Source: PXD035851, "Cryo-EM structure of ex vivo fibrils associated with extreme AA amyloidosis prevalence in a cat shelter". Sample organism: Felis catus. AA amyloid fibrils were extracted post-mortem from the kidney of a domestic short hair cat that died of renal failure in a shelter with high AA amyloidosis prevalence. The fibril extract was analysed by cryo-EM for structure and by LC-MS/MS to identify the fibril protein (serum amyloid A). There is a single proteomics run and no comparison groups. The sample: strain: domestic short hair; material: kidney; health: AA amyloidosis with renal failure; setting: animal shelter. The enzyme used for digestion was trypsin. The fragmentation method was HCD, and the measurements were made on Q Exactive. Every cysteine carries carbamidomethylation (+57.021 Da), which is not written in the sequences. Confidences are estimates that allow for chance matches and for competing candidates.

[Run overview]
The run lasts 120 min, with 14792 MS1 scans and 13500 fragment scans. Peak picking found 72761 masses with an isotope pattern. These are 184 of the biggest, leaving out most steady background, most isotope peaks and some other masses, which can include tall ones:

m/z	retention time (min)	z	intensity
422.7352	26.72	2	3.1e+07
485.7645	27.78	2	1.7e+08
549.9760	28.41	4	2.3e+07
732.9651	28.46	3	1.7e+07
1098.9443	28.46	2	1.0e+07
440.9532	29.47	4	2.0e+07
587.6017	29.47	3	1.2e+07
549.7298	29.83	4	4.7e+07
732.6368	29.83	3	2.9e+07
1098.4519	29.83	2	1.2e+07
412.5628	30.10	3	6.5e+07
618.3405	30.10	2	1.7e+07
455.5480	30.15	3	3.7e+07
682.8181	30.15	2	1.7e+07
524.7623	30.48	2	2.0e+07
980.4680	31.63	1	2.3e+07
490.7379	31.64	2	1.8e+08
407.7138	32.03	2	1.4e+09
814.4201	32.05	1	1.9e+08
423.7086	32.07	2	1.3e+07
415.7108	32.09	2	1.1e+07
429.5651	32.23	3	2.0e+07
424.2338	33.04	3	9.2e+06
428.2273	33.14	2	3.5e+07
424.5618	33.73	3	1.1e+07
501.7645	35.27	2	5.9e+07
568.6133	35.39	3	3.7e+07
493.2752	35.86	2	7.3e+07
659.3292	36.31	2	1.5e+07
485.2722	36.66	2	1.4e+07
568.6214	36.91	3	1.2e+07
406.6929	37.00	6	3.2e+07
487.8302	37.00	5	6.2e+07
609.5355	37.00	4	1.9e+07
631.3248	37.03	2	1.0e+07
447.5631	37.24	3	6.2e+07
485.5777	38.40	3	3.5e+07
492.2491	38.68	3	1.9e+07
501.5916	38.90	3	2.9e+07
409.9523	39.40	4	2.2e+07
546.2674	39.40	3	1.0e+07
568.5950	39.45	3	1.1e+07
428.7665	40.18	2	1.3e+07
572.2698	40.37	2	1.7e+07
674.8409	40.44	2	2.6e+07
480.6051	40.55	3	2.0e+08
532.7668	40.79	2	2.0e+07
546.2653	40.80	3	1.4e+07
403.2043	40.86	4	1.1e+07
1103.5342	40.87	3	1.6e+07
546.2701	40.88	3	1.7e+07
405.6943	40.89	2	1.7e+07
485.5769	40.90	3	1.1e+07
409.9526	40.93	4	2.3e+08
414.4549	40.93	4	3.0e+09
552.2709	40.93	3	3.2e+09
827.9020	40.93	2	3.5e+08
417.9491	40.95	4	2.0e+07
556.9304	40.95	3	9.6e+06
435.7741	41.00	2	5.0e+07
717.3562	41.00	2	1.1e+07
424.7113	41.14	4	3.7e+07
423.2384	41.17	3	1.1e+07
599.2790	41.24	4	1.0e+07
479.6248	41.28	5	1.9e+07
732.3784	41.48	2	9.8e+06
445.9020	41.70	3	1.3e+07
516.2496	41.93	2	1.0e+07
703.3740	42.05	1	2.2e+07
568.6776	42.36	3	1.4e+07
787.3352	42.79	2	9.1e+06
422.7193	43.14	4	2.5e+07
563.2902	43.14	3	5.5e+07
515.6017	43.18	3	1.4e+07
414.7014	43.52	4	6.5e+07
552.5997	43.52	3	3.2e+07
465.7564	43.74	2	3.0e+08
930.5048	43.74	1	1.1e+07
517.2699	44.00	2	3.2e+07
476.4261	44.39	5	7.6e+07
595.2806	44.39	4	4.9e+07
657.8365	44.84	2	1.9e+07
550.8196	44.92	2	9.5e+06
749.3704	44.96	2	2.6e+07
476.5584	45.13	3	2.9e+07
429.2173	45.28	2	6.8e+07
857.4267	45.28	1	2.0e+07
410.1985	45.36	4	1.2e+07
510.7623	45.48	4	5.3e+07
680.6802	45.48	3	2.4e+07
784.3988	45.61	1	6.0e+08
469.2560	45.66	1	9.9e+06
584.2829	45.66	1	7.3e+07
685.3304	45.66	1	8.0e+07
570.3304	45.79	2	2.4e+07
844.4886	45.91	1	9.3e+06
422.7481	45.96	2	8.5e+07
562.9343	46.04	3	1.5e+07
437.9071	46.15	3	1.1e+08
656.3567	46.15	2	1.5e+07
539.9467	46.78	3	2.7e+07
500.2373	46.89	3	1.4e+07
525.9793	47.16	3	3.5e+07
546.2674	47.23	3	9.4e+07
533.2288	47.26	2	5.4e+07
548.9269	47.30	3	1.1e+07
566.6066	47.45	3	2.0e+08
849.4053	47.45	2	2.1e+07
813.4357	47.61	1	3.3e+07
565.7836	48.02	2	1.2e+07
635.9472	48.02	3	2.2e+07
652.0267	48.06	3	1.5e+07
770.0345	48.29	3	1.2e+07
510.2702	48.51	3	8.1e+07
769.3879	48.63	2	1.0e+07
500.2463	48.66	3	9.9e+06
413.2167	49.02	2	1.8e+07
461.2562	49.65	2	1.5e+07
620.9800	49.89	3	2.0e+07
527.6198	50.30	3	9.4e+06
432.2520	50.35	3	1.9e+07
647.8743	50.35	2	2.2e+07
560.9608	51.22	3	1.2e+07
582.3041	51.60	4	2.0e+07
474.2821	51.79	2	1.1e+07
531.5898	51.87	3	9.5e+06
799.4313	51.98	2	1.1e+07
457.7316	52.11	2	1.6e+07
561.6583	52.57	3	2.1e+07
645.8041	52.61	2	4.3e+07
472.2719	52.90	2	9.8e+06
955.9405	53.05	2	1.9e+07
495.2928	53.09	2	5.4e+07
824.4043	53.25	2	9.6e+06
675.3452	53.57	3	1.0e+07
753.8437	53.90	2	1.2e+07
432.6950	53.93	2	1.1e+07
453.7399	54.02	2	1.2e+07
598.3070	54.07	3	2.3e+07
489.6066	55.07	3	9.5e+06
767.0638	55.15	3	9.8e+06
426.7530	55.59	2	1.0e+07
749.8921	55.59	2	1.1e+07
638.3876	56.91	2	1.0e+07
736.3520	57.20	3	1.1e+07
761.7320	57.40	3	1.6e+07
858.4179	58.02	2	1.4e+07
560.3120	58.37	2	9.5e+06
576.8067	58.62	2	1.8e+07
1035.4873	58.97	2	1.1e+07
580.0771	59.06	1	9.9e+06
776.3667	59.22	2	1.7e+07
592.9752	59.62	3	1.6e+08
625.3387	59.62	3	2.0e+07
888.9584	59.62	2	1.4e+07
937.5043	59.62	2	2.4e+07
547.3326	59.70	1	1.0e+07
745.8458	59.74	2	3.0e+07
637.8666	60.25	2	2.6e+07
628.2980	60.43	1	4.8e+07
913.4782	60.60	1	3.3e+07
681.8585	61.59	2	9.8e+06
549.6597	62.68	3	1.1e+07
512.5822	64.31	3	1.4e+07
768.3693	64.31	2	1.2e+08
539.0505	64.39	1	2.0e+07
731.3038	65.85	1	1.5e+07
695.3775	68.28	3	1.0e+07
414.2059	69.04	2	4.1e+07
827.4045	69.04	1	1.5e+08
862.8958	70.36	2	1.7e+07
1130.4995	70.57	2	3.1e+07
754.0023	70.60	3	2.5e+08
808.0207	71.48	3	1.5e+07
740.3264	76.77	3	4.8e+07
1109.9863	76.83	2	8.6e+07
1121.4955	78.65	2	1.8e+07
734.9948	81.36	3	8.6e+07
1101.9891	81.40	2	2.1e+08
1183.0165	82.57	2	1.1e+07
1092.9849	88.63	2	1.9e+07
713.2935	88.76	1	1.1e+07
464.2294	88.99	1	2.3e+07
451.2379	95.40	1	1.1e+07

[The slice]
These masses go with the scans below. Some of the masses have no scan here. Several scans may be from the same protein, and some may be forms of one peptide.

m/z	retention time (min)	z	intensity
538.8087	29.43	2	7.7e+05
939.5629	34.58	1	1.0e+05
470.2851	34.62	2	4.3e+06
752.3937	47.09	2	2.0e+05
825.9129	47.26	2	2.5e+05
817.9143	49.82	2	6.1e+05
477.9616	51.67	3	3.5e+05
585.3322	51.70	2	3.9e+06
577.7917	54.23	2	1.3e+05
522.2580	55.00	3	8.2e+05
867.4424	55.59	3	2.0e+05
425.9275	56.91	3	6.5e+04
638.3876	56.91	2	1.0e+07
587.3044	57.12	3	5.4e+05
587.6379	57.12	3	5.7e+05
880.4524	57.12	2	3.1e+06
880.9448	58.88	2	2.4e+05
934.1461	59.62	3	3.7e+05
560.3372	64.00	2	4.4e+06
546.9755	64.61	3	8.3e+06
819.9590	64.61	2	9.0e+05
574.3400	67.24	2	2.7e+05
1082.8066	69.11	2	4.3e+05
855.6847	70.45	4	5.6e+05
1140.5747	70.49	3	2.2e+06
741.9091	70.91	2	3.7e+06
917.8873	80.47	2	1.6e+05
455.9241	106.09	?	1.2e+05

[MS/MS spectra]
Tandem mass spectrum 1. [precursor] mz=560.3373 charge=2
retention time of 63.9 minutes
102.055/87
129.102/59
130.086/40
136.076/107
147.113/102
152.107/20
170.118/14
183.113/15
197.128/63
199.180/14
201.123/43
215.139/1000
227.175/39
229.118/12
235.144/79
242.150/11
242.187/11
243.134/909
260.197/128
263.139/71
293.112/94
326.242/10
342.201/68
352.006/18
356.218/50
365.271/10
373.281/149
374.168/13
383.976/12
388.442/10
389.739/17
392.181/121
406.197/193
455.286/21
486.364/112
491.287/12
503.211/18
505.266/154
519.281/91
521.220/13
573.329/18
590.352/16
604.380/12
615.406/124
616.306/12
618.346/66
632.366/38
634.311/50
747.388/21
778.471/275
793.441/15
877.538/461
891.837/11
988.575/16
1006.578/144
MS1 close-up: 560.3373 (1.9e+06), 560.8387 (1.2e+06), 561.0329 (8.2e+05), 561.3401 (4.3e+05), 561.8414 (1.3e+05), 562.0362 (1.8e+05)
Peak annotations: 147.113 y1+, 260.197 y2+, 373.281 y3+, 486.364 y4+, 615.406 y5+, 778.471 y6+, 389.739 y6++, 877.538 y7+, 1006.578 y8+, 243.134 b2+, 342.201 b3+, 505.266 b4+, 634.311 b5+, 747.388 b6+, 129.102 y1-H2O+, 130.086 y1-NH3+, 242.187 y2-H2O+, 988.575 y8-H2O+, 215.139 a2+, 199.180 int(LL-CO), 201.123 int(EV-CO), 227.175 int(LL), 229.118 int(EV), 235.144 int(VY-CO), 263.139 int(VY), 293.112 int(YE), 356.218 int(ELL), 374.168 int(EVY-H2O), 392.181 int(EVY), 406.197 int(YEL), 519.281 int(YELL), 521.220 int(EVYE), 102.055 immonium E, 136.076 immonium Y
Best match: LEVYELLLK
Conf.: firm
Protein: Inter-alpha-trypsin inhibitor heavy chain 4 (ITIH4, A0ABI7XZM6)

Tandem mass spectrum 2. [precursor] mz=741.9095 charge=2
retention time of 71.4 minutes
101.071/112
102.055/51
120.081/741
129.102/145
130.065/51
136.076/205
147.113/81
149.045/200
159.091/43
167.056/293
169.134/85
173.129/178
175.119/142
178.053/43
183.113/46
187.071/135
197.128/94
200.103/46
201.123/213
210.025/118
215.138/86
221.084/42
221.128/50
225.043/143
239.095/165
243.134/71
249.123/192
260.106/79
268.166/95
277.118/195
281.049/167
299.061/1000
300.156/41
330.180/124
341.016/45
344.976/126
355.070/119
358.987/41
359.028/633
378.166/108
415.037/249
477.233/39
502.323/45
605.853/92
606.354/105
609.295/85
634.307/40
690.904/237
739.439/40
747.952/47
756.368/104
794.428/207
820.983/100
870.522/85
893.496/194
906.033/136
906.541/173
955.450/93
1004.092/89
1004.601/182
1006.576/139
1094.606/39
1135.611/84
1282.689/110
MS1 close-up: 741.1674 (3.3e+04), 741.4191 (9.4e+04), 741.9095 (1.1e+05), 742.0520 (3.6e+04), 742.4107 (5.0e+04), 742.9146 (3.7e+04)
Peak annotations: 147.113 y1+, 502.323 y4+, 794.428 y6+, 893.496 y7+, 1006.576 y8+, 1135.611 y9+, 1282.689 y10+, 201.123 b2+, 477.233 b4+, 129.102 y1-H2O+, 183.113 b2-H2O+, 330.180 b3-H2O+, 173.129 a2+, 378.166 int(TFE), 102.055 immonium E, 120.081 immonium F, 136.076 immonium Y
Best match: VTFELVYEELLK
Conf.: firm
Protein: Inter-alpha-trypsin inhibitor heavy chain 4 (ITIH4, A0ABI7XZM6)

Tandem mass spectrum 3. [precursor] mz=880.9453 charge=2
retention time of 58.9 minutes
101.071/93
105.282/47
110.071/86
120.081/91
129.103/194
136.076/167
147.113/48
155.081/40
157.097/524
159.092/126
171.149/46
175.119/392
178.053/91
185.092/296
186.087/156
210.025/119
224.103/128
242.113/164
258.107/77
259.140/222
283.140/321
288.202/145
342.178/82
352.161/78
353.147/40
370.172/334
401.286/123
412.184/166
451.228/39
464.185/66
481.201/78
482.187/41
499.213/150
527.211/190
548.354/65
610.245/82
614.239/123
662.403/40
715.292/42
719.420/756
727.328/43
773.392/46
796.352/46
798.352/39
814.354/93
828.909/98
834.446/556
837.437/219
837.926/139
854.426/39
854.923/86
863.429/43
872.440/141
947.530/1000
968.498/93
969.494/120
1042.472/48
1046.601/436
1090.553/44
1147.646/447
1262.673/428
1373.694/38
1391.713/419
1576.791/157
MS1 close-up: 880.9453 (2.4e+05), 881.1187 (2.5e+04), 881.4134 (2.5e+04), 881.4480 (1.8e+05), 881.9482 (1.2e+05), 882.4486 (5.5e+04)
Peak annotations: 175.119 y1+, 288.202 y2+, 401.286 y3+, 548.354 y4+, 662.403 y5+, 719.420 y6+, 834.446 y7+, 947.530 y8+, 1046.601 y9+, 1147.646 y10+, 1262.673 y11+, 1391.713 y12+, 1576.791 y14+, 837.437 y15++, 185.092 b2+, 242.113 b3+, 370.172 b4+, 499.213 b5+, 614.239 b6+, 715.292 b7+, 814.354 b8+, 1042.472 b10+, 1373.694 y12-H2O+, 828.909 y15-NH3++, 224.103 b3-H2O+, 352.161 b4-H2O+, 353.147 b4-NH3+, 481.201 b5-H2O+, 482.187 b5-NH3+, 796.352 b8-H2O+, 157.097 a2+, 342.178 a4+, 872.440 p-NH3++, 155.081 int(PG), 186.087 int(GQ), 258.107 int(QE), 283.140 int(PGQ), 412.184 int(PGQE), 527.211 int(PGQED), 101.071 immonium Q, 120.081 immonium F
Best match: SPGQEDTVLN(+0.98)GNFIIR
Conf.: firm
Protein: Inter-alpha-trypsin inhibitor heavy chain 4 (ITIH4, A0ABI7XZM6)

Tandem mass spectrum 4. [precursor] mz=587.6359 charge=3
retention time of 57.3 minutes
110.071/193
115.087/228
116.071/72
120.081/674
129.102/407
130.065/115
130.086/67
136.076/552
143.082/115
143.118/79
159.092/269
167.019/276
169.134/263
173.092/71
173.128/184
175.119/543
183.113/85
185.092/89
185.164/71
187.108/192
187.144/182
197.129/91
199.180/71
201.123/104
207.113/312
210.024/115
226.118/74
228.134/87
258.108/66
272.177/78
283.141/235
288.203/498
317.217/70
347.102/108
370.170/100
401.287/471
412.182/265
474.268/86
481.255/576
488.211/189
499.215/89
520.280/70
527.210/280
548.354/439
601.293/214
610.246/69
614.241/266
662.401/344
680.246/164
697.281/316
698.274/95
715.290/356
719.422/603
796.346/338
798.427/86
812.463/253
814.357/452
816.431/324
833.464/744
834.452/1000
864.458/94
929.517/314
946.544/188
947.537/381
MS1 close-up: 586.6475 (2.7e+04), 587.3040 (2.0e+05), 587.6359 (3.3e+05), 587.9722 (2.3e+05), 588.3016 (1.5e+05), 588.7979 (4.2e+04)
Peak annotations: 175.119 y1+, 288.203 y2+, 401.287 y3+, 548.354 y4+, 662.401 y5+, 719.422 y6+, 833.464 y7+, 946.544 y8+, 185.092 b2+, 370.170 b4+, 499.215 b5+, 614.241 b6+, 715.290 b7+, 814.357 b8+, 816.431 y7-NH3+, 929.517 y8-NH3+, 697.281 b7-H2O+, 796.346 b8-H2O+, 173.128 int(TV-CO), 183.113 int(TV-H2O), 201.123 int(TV), 228.134 int(LN), 258.108 int(QE), 283.141 int(PGQ), 412.182 int(PGQE), 527.210 int(PGQED), 120.081 immonium F
Best match: SPGQEDTVLNGNFIIR with an M+1 precursor
Conf.: good
Could also be: SPGQEDTVLN(+0.98)GNFIIR (speculative)
Protein: Inter-alpha-trypsin inhibitor heavy chain 4 (ITIH4, A0ABI7XZM6)

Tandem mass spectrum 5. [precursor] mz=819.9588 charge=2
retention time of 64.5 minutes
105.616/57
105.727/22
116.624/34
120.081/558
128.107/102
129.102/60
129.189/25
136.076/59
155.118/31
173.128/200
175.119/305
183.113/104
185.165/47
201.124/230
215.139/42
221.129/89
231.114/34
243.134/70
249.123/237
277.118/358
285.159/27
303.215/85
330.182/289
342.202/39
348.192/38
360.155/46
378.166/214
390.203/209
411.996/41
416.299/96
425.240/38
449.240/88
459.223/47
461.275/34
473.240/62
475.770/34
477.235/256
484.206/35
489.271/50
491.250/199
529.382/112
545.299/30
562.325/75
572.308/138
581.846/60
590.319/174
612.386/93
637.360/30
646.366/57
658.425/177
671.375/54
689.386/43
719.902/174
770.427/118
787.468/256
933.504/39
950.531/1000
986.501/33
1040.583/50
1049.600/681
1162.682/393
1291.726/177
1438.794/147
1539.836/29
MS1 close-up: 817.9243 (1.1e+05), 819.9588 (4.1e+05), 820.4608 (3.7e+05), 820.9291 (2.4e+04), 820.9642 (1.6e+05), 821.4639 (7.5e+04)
Against scan 2, this peptide measures about 156.10 Da heavier. Recurring here: that scan's b2+ and b4+. Shifted by that mass: that scan's y1+ to 303.215 (y2+ here), y4+ to 658.425 (y5+ here), y6+ to 950.531 (y7+ here), y7+ to 1049.600 (y8+ here), y8+ to 1162.682 (y9+ here).
Peak annotations: 175.119 y1+, 303.215 y2+, 416.299 y3+, 529.382 y4+, 658.425 y5+, 787.468 y6+, 950.531 y7+, 475.770 y7++, 1049.600 y8+, 1162.682 y9+, 581.846 y9++, 1291.726 y10+, 646.366 y10++, 1438.794 y11+, 719.902 y11++, 1539.836 y12+, 770.427 y12++, 201.124 b2+, 348.192 b3+, 477.235 b4+, 590.319 b5+, 689.386 b6+, 933.504 y7-NH3+, 637.360 y10-H2O++, 183.113 b2-H2O+, 330.182 b3-H2O+, 459.223 b4-H2O+, 572.308 b5-H2O+, 671.375 b6-H2O+, 173.128 a2+, 449.240 a4+, 562.325 a5+, 215.139 int(EL-CO), 221.129 int(TF-CO), 231.114 int(TF-H2O), 243.134 int(EL), 249.123 int(TF), 277.118 int(FE), 342.202 int(ELV), 360.155 int(TFE-H2O), 378.166 int(TFE), 390.203 int(FEL), 489.271 int(FELV), 491.250 int(TFEL), 120.081 immonium F, 136.076 immonium Y
Best match: VTFELVYEELLKR
Conf.: firm
Protein: Inter-alpha-trypsin inhibitor heavy chain 4 (ITIH4, A0ABI7XZM6)

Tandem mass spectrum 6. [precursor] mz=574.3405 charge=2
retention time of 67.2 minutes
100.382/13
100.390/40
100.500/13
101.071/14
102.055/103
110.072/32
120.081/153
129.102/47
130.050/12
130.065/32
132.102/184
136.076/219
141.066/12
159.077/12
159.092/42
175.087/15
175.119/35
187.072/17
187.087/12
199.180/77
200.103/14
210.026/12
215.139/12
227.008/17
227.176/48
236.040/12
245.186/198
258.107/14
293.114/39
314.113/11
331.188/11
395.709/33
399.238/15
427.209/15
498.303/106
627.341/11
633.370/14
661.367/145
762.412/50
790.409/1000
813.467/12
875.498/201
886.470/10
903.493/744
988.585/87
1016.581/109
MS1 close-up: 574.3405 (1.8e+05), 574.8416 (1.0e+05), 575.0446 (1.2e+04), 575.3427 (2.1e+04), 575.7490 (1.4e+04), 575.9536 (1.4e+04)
Peak annotations: 132.102 y1+, 245.186 y2+, 399.238 b3+, 498.303 b4+, 661.367 b5+, 331.188 b5++, 790.409 b6+, 395.709 b6++, 903.493 b7+, 1016.581 b8+, 227.176 y2-H2O+, 886.470 b7-NH3+, 633.370 a5+, 762.412 a6+, 875.498 a7+, 988.585 a8+, 293.114 int(YE), 102.055 immonium E, 136.076 immonium Y
Best match: RLEVYELLL
Conf.: firm
Protein: Inter-alpha-trypsin inhibitor heavy chain 4 (ITIH4, A0ABI7XZM6)

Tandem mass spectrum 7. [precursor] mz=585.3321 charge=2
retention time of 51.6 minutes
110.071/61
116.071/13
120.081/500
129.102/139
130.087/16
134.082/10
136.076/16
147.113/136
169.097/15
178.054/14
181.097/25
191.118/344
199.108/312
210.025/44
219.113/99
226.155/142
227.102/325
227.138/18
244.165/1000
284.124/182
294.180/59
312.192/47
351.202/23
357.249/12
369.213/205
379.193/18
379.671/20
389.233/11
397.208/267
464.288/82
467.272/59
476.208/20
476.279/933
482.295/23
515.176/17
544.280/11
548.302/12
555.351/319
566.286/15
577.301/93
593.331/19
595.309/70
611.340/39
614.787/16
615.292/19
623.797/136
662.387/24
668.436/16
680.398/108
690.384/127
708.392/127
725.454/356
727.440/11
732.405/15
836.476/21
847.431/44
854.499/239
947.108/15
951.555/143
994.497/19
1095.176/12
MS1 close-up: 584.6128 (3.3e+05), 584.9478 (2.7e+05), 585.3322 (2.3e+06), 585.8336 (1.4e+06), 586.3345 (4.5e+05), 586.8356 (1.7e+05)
Peak annotations: 147.113 y1+, 244.165 y2+, 357.249 y3+, 555.351 y5+, 668.436 y6+, 725.454 y7+, 854.499 y8+, 951.555 y9+, 476.279 y9++, 219.113 b2+, 129.102 y1-H2O+, 130.087 y1-NH3+, 226.155 y2-H2O+, 227.138 y2-NH3+, 467.272 y9-H2O++, 191.118 a2+, 169.097 int(AP), 181.097 int(PT-H2O), 199.108 int(PT), 227.102 int(PE), 284.124 int(PEG), 294.180 int(LPT-H2O), 312.192 int(LPT), 369.213 int(GLPT), 397.208 int(PEGL), 595.309 int(PEGLPT), 120.081 immonium F
Best match: FAPEGLPTIPK
Conf.: firm
Protein: Inter-alpha-trypsin inhibitor heavy chain 4 (ITIH4, A0ABI7XZM6)

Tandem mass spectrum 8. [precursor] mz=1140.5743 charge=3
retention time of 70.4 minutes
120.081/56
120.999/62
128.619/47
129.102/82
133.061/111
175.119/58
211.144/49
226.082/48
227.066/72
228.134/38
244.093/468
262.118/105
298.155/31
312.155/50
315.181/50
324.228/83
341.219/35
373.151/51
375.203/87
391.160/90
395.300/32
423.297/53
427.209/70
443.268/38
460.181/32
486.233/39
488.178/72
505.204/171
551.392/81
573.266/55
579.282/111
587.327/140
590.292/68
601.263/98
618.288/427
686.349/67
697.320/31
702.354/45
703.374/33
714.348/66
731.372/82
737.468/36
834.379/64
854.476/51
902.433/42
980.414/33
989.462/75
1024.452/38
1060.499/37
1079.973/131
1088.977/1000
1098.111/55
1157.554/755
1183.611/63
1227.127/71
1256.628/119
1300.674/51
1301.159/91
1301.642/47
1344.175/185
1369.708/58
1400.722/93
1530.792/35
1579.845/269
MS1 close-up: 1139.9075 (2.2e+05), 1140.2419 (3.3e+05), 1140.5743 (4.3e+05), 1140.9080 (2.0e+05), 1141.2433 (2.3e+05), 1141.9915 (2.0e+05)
Peak annotations: 175.119 y1+, 587.327 y5+, 702.354 y6+, 902.433 y8+, 989.462 y9+, 1060.499 y10+, 1157.554 y11+, 579.282 y11++, 1256.628 y12+, 1369.708 y13+, 1579.845 y15+, 854.476 y16++, 1183.611 y22++, 1227.127 y23++, 1344.175 y25++, 1400.722 y26++, 244.093 b2+, 391.160 b3+, 505.204 b4+, 618.288 b5+, 731.372 b6+, 486.233 y9-H2O++, 226.082 b2-H2O+, 227.066 b2-NH3+, 373.151 b3-H2O+, 488.178 b4-NH3+, 601.263 b5-NH3+, 714.348 b6-NH3+, 590.292 a5+, 703.374 a6+, 211.144 int(PL), 228.134 int(NL), 262.118 int(FN), 315.181 int(WK), 324.228 int(PLL), 341.219 int(NLI), 375.203 int(FNL), 423.297 int(PLLV), 120.081 immonium F
Best match: DQFNLISFSGDATQWKPLLVPASAEDVNQAR with an M+2 precursor
Conf.: firm
Protein: Inter-alpha-trypsin inhibitor heavy chain 4 (ITIH4, A0ABI7XZM6)

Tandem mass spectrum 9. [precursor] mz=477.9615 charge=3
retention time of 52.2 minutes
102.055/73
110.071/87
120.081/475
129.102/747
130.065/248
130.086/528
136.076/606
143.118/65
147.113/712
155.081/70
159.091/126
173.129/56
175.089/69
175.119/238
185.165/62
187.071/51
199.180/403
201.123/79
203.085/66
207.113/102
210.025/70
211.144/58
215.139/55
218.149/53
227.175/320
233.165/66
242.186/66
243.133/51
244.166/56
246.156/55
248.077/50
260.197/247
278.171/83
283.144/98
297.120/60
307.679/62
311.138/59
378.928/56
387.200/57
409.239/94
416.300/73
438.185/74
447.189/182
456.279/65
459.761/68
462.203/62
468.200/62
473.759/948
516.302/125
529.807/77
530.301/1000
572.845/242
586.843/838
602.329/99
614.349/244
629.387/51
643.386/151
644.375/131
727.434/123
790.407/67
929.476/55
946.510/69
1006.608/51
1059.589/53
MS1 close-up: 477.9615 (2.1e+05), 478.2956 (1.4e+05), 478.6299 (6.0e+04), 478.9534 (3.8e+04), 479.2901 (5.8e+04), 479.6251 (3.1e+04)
Compared with scan 1, the neutral mass is about 312.20 Da heavier. The peaks in common include scan 1's y1+ and y2+. Shifted by that mass: that scan's b5+ to 946.510 (b7+ here), b6+ to 1059.589 (b8+ here).
Peak annotations: 147.113 y1+, 260.197 y2+, 278.171 b4++, 409.239 b6++, 946.510 b7+, 473.759 b7++, 1059.589 b8+, 530.301 b8++, 586.843 b9++, 643.386 b10++, 129.102 y1-H2O+, 130.086 y1-NH3+, 242.186 y2-H2O+, 629.387 y10-H2O++, 929.476 b7-NH3+, 199.180 int(LL-CO), 215.139 int(LE-CO), 227.175 int(LL), 243.133 int(LE), 102.055 immonium E, 136.076 immonium Y
Best match: RRLEVYELLLK
Conf.: firm
Protein: Inter-alpha-trypsin inhibitor heavy chain 4 (ITIH4, A0ABI7XZM6)

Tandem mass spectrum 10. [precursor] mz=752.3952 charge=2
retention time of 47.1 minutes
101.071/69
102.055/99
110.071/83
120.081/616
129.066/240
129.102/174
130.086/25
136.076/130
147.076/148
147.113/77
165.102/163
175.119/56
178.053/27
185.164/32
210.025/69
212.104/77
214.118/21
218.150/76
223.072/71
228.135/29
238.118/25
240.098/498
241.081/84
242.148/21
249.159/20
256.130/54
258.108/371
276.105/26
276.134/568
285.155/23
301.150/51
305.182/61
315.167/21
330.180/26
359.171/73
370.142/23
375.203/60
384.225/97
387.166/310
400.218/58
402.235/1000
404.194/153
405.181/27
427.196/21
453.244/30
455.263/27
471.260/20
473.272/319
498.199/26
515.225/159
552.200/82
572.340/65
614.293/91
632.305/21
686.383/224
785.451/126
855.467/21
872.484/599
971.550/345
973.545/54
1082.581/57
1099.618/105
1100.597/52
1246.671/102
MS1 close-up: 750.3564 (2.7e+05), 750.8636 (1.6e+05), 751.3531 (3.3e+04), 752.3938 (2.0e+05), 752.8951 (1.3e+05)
Peak annotations: 147.113 y1+, 218.150 y2+, 305.182 y3+, 402.235 y4+, 473.272 y5+, 572.340 y6+, 686.383 y7+, 785.451 y8+, 872.484 y9+, 971.550 y10+, 1099.618 y11+, 1246.671 y12+, 258.108 b2+, 405.181 b3+, 632.305 b5+, 129.102 y1-H2O+, 130.086 y1-NH3+, 384.225 y4-H2O+, 455.263 y5-H2O+, 1082.581 y11-NH3+, 240.098 b2-H2O+, 241.081 b2-NH3+, 387.166 b3-H2O+, 515.225 b4-H2O+, 614.293 b5-H2O+, 102.055 a1+, 214.118 int(VN), 228.135 int(QV), 238.118 int(APS-H2O), 256.130 int(APS), 276.134 int(QF), 285.155 int(NVA), 301.150 int(SVN), 315.167 int(QVS), 375.203 int(FQV), 400.218 int(VSVN), 404.194 int(QFQ), 101.071 immonium Q, 120.081 immonium F
Best match: EQFQVSVNVAPSAK
Conf.: firm
Protein: Inter-alpha-trypsin inhibitor heavy chain 4 (ITIH4, A0ABI7XZM6)

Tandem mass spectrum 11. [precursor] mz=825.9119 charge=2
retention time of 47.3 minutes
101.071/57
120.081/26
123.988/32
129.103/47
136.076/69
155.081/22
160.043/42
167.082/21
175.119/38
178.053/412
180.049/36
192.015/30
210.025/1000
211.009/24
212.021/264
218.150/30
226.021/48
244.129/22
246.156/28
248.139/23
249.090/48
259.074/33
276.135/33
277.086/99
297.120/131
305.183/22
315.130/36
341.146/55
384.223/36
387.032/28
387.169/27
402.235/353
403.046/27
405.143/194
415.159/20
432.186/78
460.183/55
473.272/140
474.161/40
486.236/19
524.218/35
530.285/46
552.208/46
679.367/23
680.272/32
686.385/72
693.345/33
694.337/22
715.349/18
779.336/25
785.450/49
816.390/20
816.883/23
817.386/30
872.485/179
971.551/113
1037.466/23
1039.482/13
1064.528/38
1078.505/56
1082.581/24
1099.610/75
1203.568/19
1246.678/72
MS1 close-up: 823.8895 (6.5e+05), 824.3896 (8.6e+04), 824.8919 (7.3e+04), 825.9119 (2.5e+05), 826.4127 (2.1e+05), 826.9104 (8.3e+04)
Against scan 10, the neutral mass is about 147.03 Da heavier. Shared peaks include that scan's y4+, y5+, y7+, y8+, y9+, y10+, y11+ and y12+. Shifted by that mass: scan 10's b2+ to 405.143 (b3+ here), b3+ to 552.208 (b4+ here), b5+ to 779.336 (b6+ here).
Peak annotations: 218.150 y2+, 305.183 y3+, 402.235 y4+, 473.272 y5+, 686.385 y7+, 785.450 y8+, 872.485 y9+, 971.551 y10+, 1099.610 y11+, 1246.678 y12+, 277.086 b2+, 405.143 b3+, 552.208 b4+, 680.272 b5+, 779.336 b6+, 129.103 y1-H2O+, 384.223 y4-H2O+, 1082.581 y11-NH3+, 679.367 y13-NH3++, 259.074 b2-H2O+, 341.146 b3-CH4SO+, 249.090 a2+, 524.218 a4+, 101.071 immonium Q, 120.081 immonium F
Best match: M(+15.99)EQFQVSVNVAPSAK
Conf.: firm
Protein: Inter-alpha-trypsin inhibitor heavy chain 4 (ITIH4, A0ABI7XZM6)

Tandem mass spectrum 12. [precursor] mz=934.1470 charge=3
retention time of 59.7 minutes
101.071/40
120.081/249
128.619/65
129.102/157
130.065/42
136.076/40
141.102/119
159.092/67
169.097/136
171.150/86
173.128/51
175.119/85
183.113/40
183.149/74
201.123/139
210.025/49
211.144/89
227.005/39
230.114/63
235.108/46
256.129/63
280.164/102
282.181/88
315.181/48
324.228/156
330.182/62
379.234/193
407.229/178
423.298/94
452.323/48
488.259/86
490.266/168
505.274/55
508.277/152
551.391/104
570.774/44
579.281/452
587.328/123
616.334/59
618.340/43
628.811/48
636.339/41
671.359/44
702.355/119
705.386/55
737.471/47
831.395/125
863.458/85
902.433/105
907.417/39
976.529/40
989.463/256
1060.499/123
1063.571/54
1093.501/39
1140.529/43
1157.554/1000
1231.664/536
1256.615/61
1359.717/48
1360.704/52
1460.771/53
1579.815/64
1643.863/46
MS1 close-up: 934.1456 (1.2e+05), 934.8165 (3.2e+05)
Peak annotations: 175.119 y1+, 488.259 y4+, 587.328 y5+, 702.355 y6+, 831.395 y7+, 902.433 y8+, 989.463 y9+, 1060.499 y10+, 1157.554 y11+, 579.281 y11++, 1256.615 y12+, 628.811 y12++, 201.123 b2+, 907.417 b9+, 1093.501 b10+, 1643.863 b15+, 1140.529 y11-NH3+, 570.774 y11-NH3++, 183.113 b2-H2O+, 330.182 b3-H2O+, 976.529 b19-H2O++, 173.128 a2+, 141.102 int(PA-CO), 169.097 int(PA), 183.149 int(PL-CO), 211.144 int(PL), 230.114 int(TQ), 235.108 int(SF), 256.129 int(PAS), 315.181 int(WK), 324.228 int(PLL), 423.298 int(PLLV), 452.323 int(KPLL), 101.071 immonium Q, 120.081 immonium F, 159.092 immonium W
Best match: ISFSGDATQWKPLLVPASAEDVNQAR
Conf.: firm
Protein: Inter-alpha-trypsin inhibitor heavy chain 4 (ITIH4, A0ABI7XZM6)

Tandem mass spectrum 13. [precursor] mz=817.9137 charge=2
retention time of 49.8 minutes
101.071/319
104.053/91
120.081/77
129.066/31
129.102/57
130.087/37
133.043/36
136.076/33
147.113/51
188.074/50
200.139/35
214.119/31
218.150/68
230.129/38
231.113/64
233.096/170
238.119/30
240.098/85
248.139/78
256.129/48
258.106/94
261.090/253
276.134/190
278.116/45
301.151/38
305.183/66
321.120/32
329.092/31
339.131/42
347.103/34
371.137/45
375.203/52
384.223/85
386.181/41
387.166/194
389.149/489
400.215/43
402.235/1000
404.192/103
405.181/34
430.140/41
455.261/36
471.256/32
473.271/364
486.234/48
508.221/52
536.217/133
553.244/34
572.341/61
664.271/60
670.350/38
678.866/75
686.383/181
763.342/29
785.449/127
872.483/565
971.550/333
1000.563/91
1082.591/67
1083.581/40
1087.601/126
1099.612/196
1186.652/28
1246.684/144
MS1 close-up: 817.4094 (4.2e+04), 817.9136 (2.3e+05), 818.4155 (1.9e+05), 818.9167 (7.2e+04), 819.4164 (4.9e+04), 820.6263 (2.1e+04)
Compared with scan 11, this peptide measures about 16.00 Da lighter. Shared peaks include scan 11's y4+, y5+, y7+, y8+, y9+, y10+, y11+ and y12+. Shifted by that mass: that scan's b2+ to 261.090, b3+ to 389.149, b4+ to 536.217, b5+ to 664.271, b6+ to 763.342.
Peak annotations: 147.113 y1+, 218.150 y2+, 305.183 y3+, 402.235 y4+, 473.271 y5+, 572.341 y6+, 686.383 y7+, 785.449 y8+, 872.483 y9+, 971.550 y10+, 1099.612 y11+, 1246.684 y12+, 261.090 b2+, 389.149 b3+, 536.217 b4+, 664.271 b5+, 763.342 b6+, 129.102 y1-H2O+, 130.087 y1-NH3+, 200.139 y2-H2O+, 384.223 y4-H2O+, 455.261 y5-H2O+, 1082.591 y11-NH3+, 678.866 y13-H2O++, 371.137 b3-H2O+, 233.096 a2+, 508.221 a4+, 214.119 int(VN), 238.119 int(APS-H2O), 248.139 int(QF-CO), 256.129 int(APS), 276.134 int(QF), 301.151 int(SVN), 375.203 int(FQV), 404.192 int(QFQ), 101.071 immonium Q, 104.053 immonium M, 120.081 immonium F
Best match: MEQFQVSVNVAPSAK
Conf.: firm
Protein: Inter-alpha-trypsin inhibitor heavy chain 4 (ITIH4, A0ABI7XZM6)

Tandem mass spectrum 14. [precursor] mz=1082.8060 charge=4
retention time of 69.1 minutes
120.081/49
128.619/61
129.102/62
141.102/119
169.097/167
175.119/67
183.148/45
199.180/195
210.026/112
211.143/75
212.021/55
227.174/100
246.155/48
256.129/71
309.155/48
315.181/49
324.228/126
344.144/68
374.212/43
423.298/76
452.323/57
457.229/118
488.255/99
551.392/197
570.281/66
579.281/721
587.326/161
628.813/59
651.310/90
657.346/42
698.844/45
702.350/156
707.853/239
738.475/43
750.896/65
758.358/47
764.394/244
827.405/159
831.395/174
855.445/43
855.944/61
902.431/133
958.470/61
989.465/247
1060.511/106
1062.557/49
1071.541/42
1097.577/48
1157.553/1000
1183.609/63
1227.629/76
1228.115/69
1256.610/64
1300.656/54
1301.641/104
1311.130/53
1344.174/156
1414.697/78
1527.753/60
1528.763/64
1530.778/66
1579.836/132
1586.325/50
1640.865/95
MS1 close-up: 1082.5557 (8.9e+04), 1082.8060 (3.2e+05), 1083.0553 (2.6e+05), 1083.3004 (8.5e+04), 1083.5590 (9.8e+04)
Peak annotations: 175.119 y1+, 246.155 y2+, 374.212 y3+, 488.255 y4+, 587.326 y5+, 702.350 y6+, 831.395 y7+, 902.431 y8+, 989.465 y9+, 1060.511 y10+, 1157.553 y11+, 579.281 y11++, 1256.610 y12+, 628.813 y12++, 1579.836 y15+, 1097.577 y20++, 1183.609 y22++, 1344.174 y25++, 227.174 b2+, 457.229 b4+, 657.346 b6+, 1300.656 b11+, 1414.697 b12+, 707.853 b12++, 764.394 b13++, 1640.865 b14+, 570.281 y11-H2O++, 698.844 b12-H2O++, 855.445 b15-H2O++, 855.944 b15-NH3++, 1301.641 b23-H2O++, 199.180 a2+, 141.102 int(PA-CO), 169.097 int(PA), 183.148 int(PL-CO), 211.143 int(PL), 256.129 int(PAS), 315.181 int(WK), 324.228 int(PLL), 344.144 int(LDD), 423.298 int(PLLV), 452.323 int(KPLL), 758.358 int(PRDQFN), 120.081 immonium F
Best match: ILDDLSPRDQFNLISFSGDATQWKPLLVPASAEDVNQAR with an M+1 precursor
Conf.: firm
Protein: Inter-alpha-trypsin inhibitor heavy chain 4 (ITIH4, A0ABI7XZM6)

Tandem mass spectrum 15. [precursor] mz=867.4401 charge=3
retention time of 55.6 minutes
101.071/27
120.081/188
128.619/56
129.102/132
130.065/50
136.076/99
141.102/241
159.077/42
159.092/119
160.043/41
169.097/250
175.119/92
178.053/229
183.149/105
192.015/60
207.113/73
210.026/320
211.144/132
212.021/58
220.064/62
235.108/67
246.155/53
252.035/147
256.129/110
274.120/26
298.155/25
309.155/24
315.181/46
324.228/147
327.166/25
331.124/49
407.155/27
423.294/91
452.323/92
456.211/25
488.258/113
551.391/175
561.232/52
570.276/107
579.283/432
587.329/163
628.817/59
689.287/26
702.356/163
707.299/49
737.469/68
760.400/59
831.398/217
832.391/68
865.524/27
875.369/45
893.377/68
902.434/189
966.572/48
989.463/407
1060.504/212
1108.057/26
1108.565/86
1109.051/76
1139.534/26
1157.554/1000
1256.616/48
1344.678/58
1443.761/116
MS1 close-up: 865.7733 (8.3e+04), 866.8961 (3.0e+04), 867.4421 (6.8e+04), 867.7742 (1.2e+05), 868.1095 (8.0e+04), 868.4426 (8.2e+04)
Against scan 12, this peptide measures about 200.12 Da lighter. Shared peaks include that scan's y7+, y8+, y9+, y10+, y11+, y11++, y12+ and y12++. Moved by the same mass: that scan's b9+ to 707.299 (b7+ here), b10+ to 893.377 (b8+ here), b15+ to 1443.761 (b13+ here).
Peak annotations: 175.119 y1+, 246.155 y2+, 488.258 y4+, 587.329 y5+, 702.356 y6+, 831.398 y7+, 902.434 y8+, 989.463 y9+, 1060.504 y10+, 1157.554 y11+, 579.283 y11++, 1256.616 y12+, 628.817 y12++, 235.108 b2+, 407.155 b4+, 707.299 b7+, 893.377 b8+, 1443.761 b13+, 1139.534 y11-H2O+, 570.276 y11-H2O++, 274.120 b3-H2O+, 561.232 b6-H2O+, 689.287 b7-H2O+, 875.369 b8-H2O+, 207.113 a2+, 141.102 int(PA-CO), 159.077 int(AS), 169.097 int(PA), 183.149 int(PL-CO), 211.144 int(PL), 256.129 int(PAS), 315.181 int(WK), 324.228 int(PLL), 327.166 int(PASA), 331.124 int(SGDA), 423.294 int(PLLV), 452.323 int(KPLL), 456.211 int(PASAE), 101.071 immonium Q, 120.081 immonium F, 159.092 immonium W
Best match: FSGDATQWKPLLVPASAEDVNQAR
Conf.: firm
Protein: Inter-alpha-trypsin inhibitor heavy chain 4 (ITIH4, A0ABI7XZM6)

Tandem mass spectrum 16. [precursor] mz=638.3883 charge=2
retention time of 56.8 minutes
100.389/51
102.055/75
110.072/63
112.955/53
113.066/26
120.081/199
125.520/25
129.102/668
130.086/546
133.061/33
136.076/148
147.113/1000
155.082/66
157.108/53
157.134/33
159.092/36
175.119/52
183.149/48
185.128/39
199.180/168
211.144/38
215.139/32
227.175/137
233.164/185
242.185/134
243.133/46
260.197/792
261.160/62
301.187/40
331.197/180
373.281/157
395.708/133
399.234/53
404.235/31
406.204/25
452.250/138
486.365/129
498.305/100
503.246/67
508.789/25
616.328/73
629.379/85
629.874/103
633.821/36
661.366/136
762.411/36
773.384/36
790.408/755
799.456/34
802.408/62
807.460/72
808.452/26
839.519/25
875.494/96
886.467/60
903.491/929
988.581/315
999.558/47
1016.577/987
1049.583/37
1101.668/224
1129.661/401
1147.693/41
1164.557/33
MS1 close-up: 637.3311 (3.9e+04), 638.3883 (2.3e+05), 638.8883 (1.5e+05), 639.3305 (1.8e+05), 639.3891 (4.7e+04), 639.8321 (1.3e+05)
Against scan 6, the neutral mass is about 128.10 Da heavier. Shared peaks include that scan's b3+, b4+, b5+, b6+, b6++, b7+ and b8+. Shifted by that mass: that scan's y1+ to 260.197 (y2+ here), y2+ to 373.281 (y3+ here).
Peak annotations: 147.113 y1+, 260.197 y2+, 373.281 y3+, 486.365 y4+, 399.234 b3+, 498.305 b4+, 661.366 b5+, 790.408 b6+, 395.708 b6++, 903.491 b7+, 452.250 b7++, 1016.577 b8+, 508.789 b8++, 1129.661 b9+, 129.102 y1-H2O+, 130.086 y1-NH3+, 242.185 y2-H2O+, 773.384 b6-NH3+, 886.467 b7-NH3+, 999.558 b8-NH3+, 762.411 a6+, 875.494 a7+, 988.581 a8+, 1101.668 a9+, 629.379 p-H2O++, 629.874 p-NH3++, 199.180 int(LL-CO), 215.139 int(LE-CO), 227.175 int(LL), 243.133 int(LE), 102.055 immonium E, 136.076 immonium Y
Best match: RLEVYELLLK
Conf.: firm
Protein: Inter-alpha-trypsin inhibitor heavy chain 4 (ITIH4, A0ABI7XZM6)
Looks chimeric with: IFNTWLGDPSK (2+, m/z 639.33): 261.160 b2+, 331.197 y3+, 503.246 y5+, 616.328 y6+, 802.408 y7+

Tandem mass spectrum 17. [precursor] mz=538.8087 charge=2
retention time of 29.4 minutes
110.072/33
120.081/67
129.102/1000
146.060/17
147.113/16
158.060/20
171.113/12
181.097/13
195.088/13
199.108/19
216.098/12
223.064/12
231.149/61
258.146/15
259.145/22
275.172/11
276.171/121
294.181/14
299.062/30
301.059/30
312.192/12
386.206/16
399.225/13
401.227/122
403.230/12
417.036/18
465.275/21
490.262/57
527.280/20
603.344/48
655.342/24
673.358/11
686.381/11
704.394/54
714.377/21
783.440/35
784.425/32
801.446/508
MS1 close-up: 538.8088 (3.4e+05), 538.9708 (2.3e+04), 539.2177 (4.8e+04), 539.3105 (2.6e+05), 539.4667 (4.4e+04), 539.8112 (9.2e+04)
Peak annotations: 147.113 y1+, 275.172 y2+, 403.230 y3+, 490.262 y4+, 603.344 y5+, 704.394 y6+, 801.446 y7+, 401.227 y7++, 465.275 y8++, 276.171 b2+, 294.181 b5++, 129.102 y1-H2O+, 258.146 y2-NH3+, 386.206 y3-NH3+, 686.381 y6-H2O+, 783.440 y7-H2O+, 259.145 b2-NH3+, 171.113 int(PT-CO), 181.097 int(PT-H2O), 199.108 int(PT), 216.098 int(SQ), 312.192 int(PTL), 399.225 int(PTLS), 527.280 int(PTLSQ), 655.342 int(PTLSQQ), 120.081 immonium F
Best match: FKPTLSQQK
Conf.: firm
Protein: Inter-alpha-trypsin inhibitor heavy chain 4 (ITIH4, A0ABI7XZM6)

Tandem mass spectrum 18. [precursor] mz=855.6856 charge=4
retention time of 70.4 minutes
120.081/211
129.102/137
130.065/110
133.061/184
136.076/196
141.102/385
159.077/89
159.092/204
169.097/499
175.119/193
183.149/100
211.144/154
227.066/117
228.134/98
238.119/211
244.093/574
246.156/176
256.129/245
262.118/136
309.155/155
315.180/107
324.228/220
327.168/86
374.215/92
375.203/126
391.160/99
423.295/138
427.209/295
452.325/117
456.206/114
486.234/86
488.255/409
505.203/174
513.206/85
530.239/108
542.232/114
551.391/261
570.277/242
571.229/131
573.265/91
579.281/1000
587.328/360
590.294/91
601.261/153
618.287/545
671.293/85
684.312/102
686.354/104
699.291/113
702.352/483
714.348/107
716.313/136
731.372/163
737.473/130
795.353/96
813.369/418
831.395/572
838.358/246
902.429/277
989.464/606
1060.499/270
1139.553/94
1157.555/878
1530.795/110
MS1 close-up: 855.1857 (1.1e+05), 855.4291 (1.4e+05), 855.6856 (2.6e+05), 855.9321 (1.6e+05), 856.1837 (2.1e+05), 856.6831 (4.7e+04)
Peak annotations: 175.119 y1+, 246.156 y2+, 374.215 y3+, 488.255 y4+, 587.328 y5+, 702.352 y6+, 831.395 y7+, 902.429 y8+, 989.464 y9+, 1060.499 y10+, 1157.555 y11+, 579.281 y11++, 244.093 b2+, 391.160 b3+, 505.203 b4+, 618.287 b5+, 731.372 b6+, 486.234 y9-H2O++, 1139.553 y11-H2O+, 570.277 y11-H2O++, 227.066 b2-NH3+, 601.261 b5-NH3+, 714.348 b6-NH3+, 590.294 a5+, 141.102 int(PA-CO), 159.077 int(AS), 169.097 int(PA), 183.149 int(PL-CO), 211.144 int(PL), 228.134 int(NL), 238.119 int(PAS-H2O), 256.129 int(PAS), 262.118 int(FN), 315.180 int(WK), 324.228 int(PLL), 327.168 int(PASA), 375.203 int(FNL), 423.295 int(PLLV), 452.325 int(KPLL), 456.206 int(PASAE), 120.081 immonium F, 159.092 immonium W
Best match: DQFNLISFSGDATQWKPLLVPASAEDVNQAR with an M+2 precursor
Conf.: firm
Protein: Inter-alpha-trypsin inhibitor heavy chain 4 (ITIH4, A0ABI7XZM6)

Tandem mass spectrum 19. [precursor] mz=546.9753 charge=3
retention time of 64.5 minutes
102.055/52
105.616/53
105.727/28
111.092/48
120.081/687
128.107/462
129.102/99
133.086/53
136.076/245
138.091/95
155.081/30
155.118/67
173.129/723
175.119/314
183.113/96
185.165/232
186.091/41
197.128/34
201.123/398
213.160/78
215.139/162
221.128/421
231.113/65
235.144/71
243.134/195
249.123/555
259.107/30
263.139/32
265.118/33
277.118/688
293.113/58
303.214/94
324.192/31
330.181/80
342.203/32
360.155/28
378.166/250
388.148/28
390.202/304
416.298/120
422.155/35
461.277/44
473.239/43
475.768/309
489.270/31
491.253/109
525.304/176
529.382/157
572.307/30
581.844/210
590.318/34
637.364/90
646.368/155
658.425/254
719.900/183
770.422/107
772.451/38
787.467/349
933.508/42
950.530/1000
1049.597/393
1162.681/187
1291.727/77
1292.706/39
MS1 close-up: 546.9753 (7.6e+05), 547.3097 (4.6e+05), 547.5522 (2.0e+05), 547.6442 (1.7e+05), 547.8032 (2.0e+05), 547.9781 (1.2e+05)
The same neutral mass as scan 5, in a different charge state and at about the same time. Shared peaks include scan 5's y7++, y8+, y9+, y9++, y10+, y10++, y11++ and y12++.
Peak annotations: 175.119 y1+, 303.214 y2+, 416.298 y3+, 529.382 y4+, 658.425 y5+, 787.467 y6+, 950.530 y7+, 475.768 y7++, 1049.597 y8+, 525.304 y8++, 1162.681 y9+, 581.844 y9++, 1291.727 y10+, 646.368 y10++, 719.900 y11++, 770.422 y12++, 201.123 b2+, 590.318 b5+, 933.508 y7-NH3+, 637.364 y10-H2O++, 183.113 b2-H2O+, 330.181 b3-H2O+, 572.307 b5-H2O+, 173.129 a2+, 185.165 int(LV-CO), 213.160 int(LV), 215.139 int(EL-CO), 221.128 int(TF-CO), 231.113 int(TF-H2O), 235.144 int(VY-CO), 243.134 int(EL), 249.123 int(TF), 259.107 int(FE-H2O), 263.139 int(VY), 265.118 int(YE-CO), 277.118 int(FE), 293.113 int(YE), 324.192 int(ELV-H2O), 342.203 int(ELV), 360.155 int(TFE-H2O), 378.166 int(TFE), 390.202 int(FEL), 422.155 int(YEE), 489.270 int(FELV), 491.253 int(TFEL), 102.055 immonium E, 120.081 immonium F, 136.076 immonium Y
Best match: VTFELVYEELLKR
Conf.: firm
Protein: Inter-alpha-trypsin inhibitor heavy chain 4 (ITIH4, A0ABI7XZM6)

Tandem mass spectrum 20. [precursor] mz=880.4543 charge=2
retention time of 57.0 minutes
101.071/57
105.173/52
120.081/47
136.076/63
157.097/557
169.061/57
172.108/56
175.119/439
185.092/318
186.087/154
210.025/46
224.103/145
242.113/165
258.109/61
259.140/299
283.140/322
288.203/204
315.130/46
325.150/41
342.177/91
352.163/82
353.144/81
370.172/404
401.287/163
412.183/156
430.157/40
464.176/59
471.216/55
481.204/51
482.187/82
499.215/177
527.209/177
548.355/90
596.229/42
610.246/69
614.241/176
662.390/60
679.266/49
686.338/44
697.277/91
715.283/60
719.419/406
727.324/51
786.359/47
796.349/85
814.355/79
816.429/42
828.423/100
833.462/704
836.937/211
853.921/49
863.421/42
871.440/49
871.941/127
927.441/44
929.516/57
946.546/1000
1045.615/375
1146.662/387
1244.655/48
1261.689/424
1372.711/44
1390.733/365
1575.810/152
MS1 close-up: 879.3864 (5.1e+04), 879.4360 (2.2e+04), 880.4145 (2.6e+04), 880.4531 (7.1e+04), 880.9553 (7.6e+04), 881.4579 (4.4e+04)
Relative to scan 3, the neutral mass is about 0.98 Da lighter. Recurring here: that scan's b6+, b7+, b8+, y1+, y2+, y3+, y4+ and y6+. Moved by the same mass: that scan's y7+ to 833.462, y8+ to 946.546, y9+ to 1045.615, y10+ to 1146.662, y11+ to 1261.689.
Peak annotations: 175.119 y1+, 288.203 y2+, 401.287 y3+, 548.355 y4+, 719.419 y6+, 833.462 y7+, 946.546 y8+, 1045.615 y9+, 1146.662 y10+, 1261.689 y11+, 1390.733 y12+, 1575.810 y14+, 836.937 y15++, 185.092 b2+, 242.113 b3+, 370.172 b4+, 499.215 b5+, 614.241 b6+, 715.283 b7+, 814.355 b8+, 927.441 b9+, 816.429 y7-NH3+, 929.516 y8-NH3+, 1244.655 y11-NH3+, 1372.711 y12-H2O+, 828.423 y15-NH3++, 224.103 b3-H2O+, 352.163 b4-H2O+, 353.144 b4-NH3+, 481.204 b5-H2O+, 482.187 b5-NH3+, 596.229 b6-H2O+, 697.277 b7-H2O+, 796.349 b8-H2O+, 157.097 a2+, 342.177 a4+, 471.216 a5+, 786.359 a8+, 871.440 p-H2O++, 871.941 p-NH3++, 186.087 int(GQ), 258.109 int(QE), 283.140 int(PGQ), 315.130 int(GQE), 412.183 int(PGQE), 430.157 int(GQED), 527.209 int(PGQED), 101.071 immonium Q, 120.081 immonium F
Best match: SPGQEDTVLNGNFIIR
Conf.: firm
Protein: Inter-alpha-trypsin inhibitor heavy chain 4 (ITIH4, A0ABI7XZM6)

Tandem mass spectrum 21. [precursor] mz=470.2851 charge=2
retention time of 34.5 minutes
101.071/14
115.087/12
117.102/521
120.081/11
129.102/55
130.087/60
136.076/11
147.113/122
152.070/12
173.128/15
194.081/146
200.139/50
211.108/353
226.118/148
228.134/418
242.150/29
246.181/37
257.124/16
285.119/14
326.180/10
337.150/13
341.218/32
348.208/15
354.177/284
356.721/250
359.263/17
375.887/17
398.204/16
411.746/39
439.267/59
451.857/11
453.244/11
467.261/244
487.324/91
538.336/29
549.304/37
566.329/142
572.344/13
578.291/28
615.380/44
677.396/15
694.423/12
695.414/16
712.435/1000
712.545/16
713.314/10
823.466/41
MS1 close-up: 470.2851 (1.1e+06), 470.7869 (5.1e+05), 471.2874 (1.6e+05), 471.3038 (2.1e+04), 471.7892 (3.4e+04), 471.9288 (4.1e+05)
Peak annotations: 147.113 y1+, 246.181 y2+, 359.263 y3+, 487.324 y4+, 615.380 y5+, 712.435 y6+, 356.721 y6++, 228.134 b2+, 453.244 b4+, 129.102 y1-H2O+, 130.087 y1-NH3+, 695.414 y6-NH3+, 348.208 y6-NH3++, 823.466 y7-NH3+, 211.108 b2-NH3+, 200.139 a2+, 226.118 int(QP), 242.150 int(QL), 257.124 int(QQ), 341.218 int(QLV), 354.177 int(QPQ), 467.261 int(PQQL), 566.329 int(PQQLV), 101.071 immonium Q
Best match: VQPQQLVK
Conf.: firm
Protein: Inter-alpha-trypsin inhibitor heavy chain 4 (ITIH4, A0ABI7XZM6)

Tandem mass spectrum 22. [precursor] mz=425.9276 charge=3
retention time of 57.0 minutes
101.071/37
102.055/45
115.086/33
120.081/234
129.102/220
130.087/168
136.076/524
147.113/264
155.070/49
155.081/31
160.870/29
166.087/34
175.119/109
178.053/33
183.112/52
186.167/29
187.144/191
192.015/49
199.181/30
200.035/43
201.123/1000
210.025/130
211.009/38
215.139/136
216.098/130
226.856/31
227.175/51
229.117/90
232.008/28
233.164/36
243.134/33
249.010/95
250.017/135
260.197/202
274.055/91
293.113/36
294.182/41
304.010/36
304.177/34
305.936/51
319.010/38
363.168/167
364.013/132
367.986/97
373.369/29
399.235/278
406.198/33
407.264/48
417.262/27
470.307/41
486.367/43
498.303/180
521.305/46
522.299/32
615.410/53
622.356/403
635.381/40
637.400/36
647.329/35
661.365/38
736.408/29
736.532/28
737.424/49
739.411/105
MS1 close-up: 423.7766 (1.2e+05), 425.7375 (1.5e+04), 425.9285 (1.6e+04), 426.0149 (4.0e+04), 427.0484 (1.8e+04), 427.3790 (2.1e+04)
Same neutral mass as scan 16, at another charge and at about the same time. Shared peaks include that scan's b3+, b4+, b5+, y1+, y2+ and y4+.
Peak annotations: 147.113 y1+, 260.197 y2+, 187.144 y3++, 486.367 y4+, 615.410 y5+, 399.235 b3+, 498.303 b4+, 661.365 b5+, 129.102 y1-H2O+, 130.087 y1-NH3+, 470.307 a4+, 406.198 int(YEL), 102.055 immonium E, 136.076 immonium Y
Best match: RLEVYELLLK
Conf.: firm
Protein: Inter-alpha-trypsin inhibitor heavy chain 4 (ITIH4, A0ABI7XZM6)

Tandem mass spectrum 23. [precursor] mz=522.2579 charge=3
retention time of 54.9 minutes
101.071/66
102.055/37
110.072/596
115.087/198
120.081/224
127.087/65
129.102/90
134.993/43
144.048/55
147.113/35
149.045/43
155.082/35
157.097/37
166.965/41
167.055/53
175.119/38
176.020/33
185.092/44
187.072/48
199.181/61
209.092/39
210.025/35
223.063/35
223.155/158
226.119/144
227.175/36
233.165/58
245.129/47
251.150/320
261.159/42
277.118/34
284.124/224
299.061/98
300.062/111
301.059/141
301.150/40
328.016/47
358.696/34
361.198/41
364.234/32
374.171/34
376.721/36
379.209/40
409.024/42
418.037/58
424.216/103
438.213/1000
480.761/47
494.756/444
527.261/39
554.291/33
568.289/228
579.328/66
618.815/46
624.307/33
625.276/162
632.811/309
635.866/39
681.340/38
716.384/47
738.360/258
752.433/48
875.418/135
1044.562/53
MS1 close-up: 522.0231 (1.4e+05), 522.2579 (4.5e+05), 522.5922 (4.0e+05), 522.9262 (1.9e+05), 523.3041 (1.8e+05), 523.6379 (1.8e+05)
Peak annotations: 301.150 y3+, 251.150 b2+, 379.209 b3+, 625.276 b5+, 738.360 b6+, 875.418 b7+, 438.213 b7++, 494.756 b8++, 568.289 b9++, 632.811 b10++, 681.340 b11++, 187.072 y2-NH3+, 284.124 y3-NH3+, 361.198 b3-H2O+, 223.155 a2+, 226.119 int(PQ), 233.165 int(IF-CO), 261.159 int(IF), 277.118 int(FE), 364.234 int(IHI), 374.171 int(FEP), 527.261 int(HIFE), 101.071 immonium Q, 102.055 immonium E, 110.072 immonium H, 120.081 immonium F
Best match: HLQMDIHIFEPQG
Conf.: firm
Protein: Inter-alpha-trypsin inhibitor heavy chain 4 (ITIH4, A0ABI7XZM6)

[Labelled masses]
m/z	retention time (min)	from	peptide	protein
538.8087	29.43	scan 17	FKPTLSQQK	ITIH4
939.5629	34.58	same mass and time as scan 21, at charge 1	VQPQQLVK	ITIH4
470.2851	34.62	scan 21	VQPQQLVK	ITIH4
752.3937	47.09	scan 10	EQFQVSVNVAPSAK	ITIH4
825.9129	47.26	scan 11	M(+15.99)EQFQVSVNVAPSAK	ITIH4
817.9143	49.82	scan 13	MEQFQVSVNVAPSAK	ITIH4
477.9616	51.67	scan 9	RRLEVYELLLK	ITIH4
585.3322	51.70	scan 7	FAPEGLPTIPK	ITIH4
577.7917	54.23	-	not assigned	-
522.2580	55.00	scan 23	HLQMDIHIFEPQG	ITIH4
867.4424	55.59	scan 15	FSGDATQWKPLLVPASAEDVNQAR	ITIH4
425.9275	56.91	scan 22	RLEVYELLLK	ITIH4
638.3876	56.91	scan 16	RLEVYELLLK	ITIH4
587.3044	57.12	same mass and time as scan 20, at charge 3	SPGQEDTVLNGNFIIR	ITIH4
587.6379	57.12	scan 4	SPGQEDTVLNGNFIIR with an M+1 precursor	ITIH4
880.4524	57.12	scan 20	SPGQEDTVLNGNFIIR	ITIH4
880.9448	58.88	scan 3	SPGQEDTVLN(+0.98)GNFIIR	ITIH4
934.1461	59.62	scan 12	ISFSGDATQWKPLLVPASAEDVNQAR	ITIH4
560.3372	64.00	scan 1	LEVYELLLK	ITIH4
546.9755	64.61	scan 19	VTFELVYEELLKR	ITIH4
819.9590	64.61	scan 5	VTFELVYEELLKR	ITIH4
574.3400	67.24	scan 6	RLEVYELLL	ITIH4
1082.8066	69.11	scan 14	ILDDLSPRDQFNLISFSGDATQWKPLLVPASAEDVNQAR with an M+1 precursor	ITIH4
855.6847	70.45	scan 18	DQFNLISFSGDATQWKPLLVPASAEDVNQAR with an M+2 precursor	ITIH4
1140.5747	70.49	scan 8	DQFNLISFSGDATQWKPLLVPASAEDVNQAR with an M+2 precursor	ITIH4
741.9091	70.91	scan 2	VTFELVYEELLK	ITIH4
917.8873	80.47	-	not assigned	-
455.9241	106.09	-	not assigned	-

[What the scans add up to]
- Scans 1, 2, 3, 4, 5, 6, 7, 8, 9, 10, 11, 12, 13, 14, 15, 16, 17, 18, 19, 20, 21, 22 and 23: 17 peptides of Inter-alpha-trypsin inhibitor heavy chain 4 (ITIH4, A0ABI7XZM6). These scans cover residues 180-238, 270-294, 317-327 and 354-392 of its 988 residues.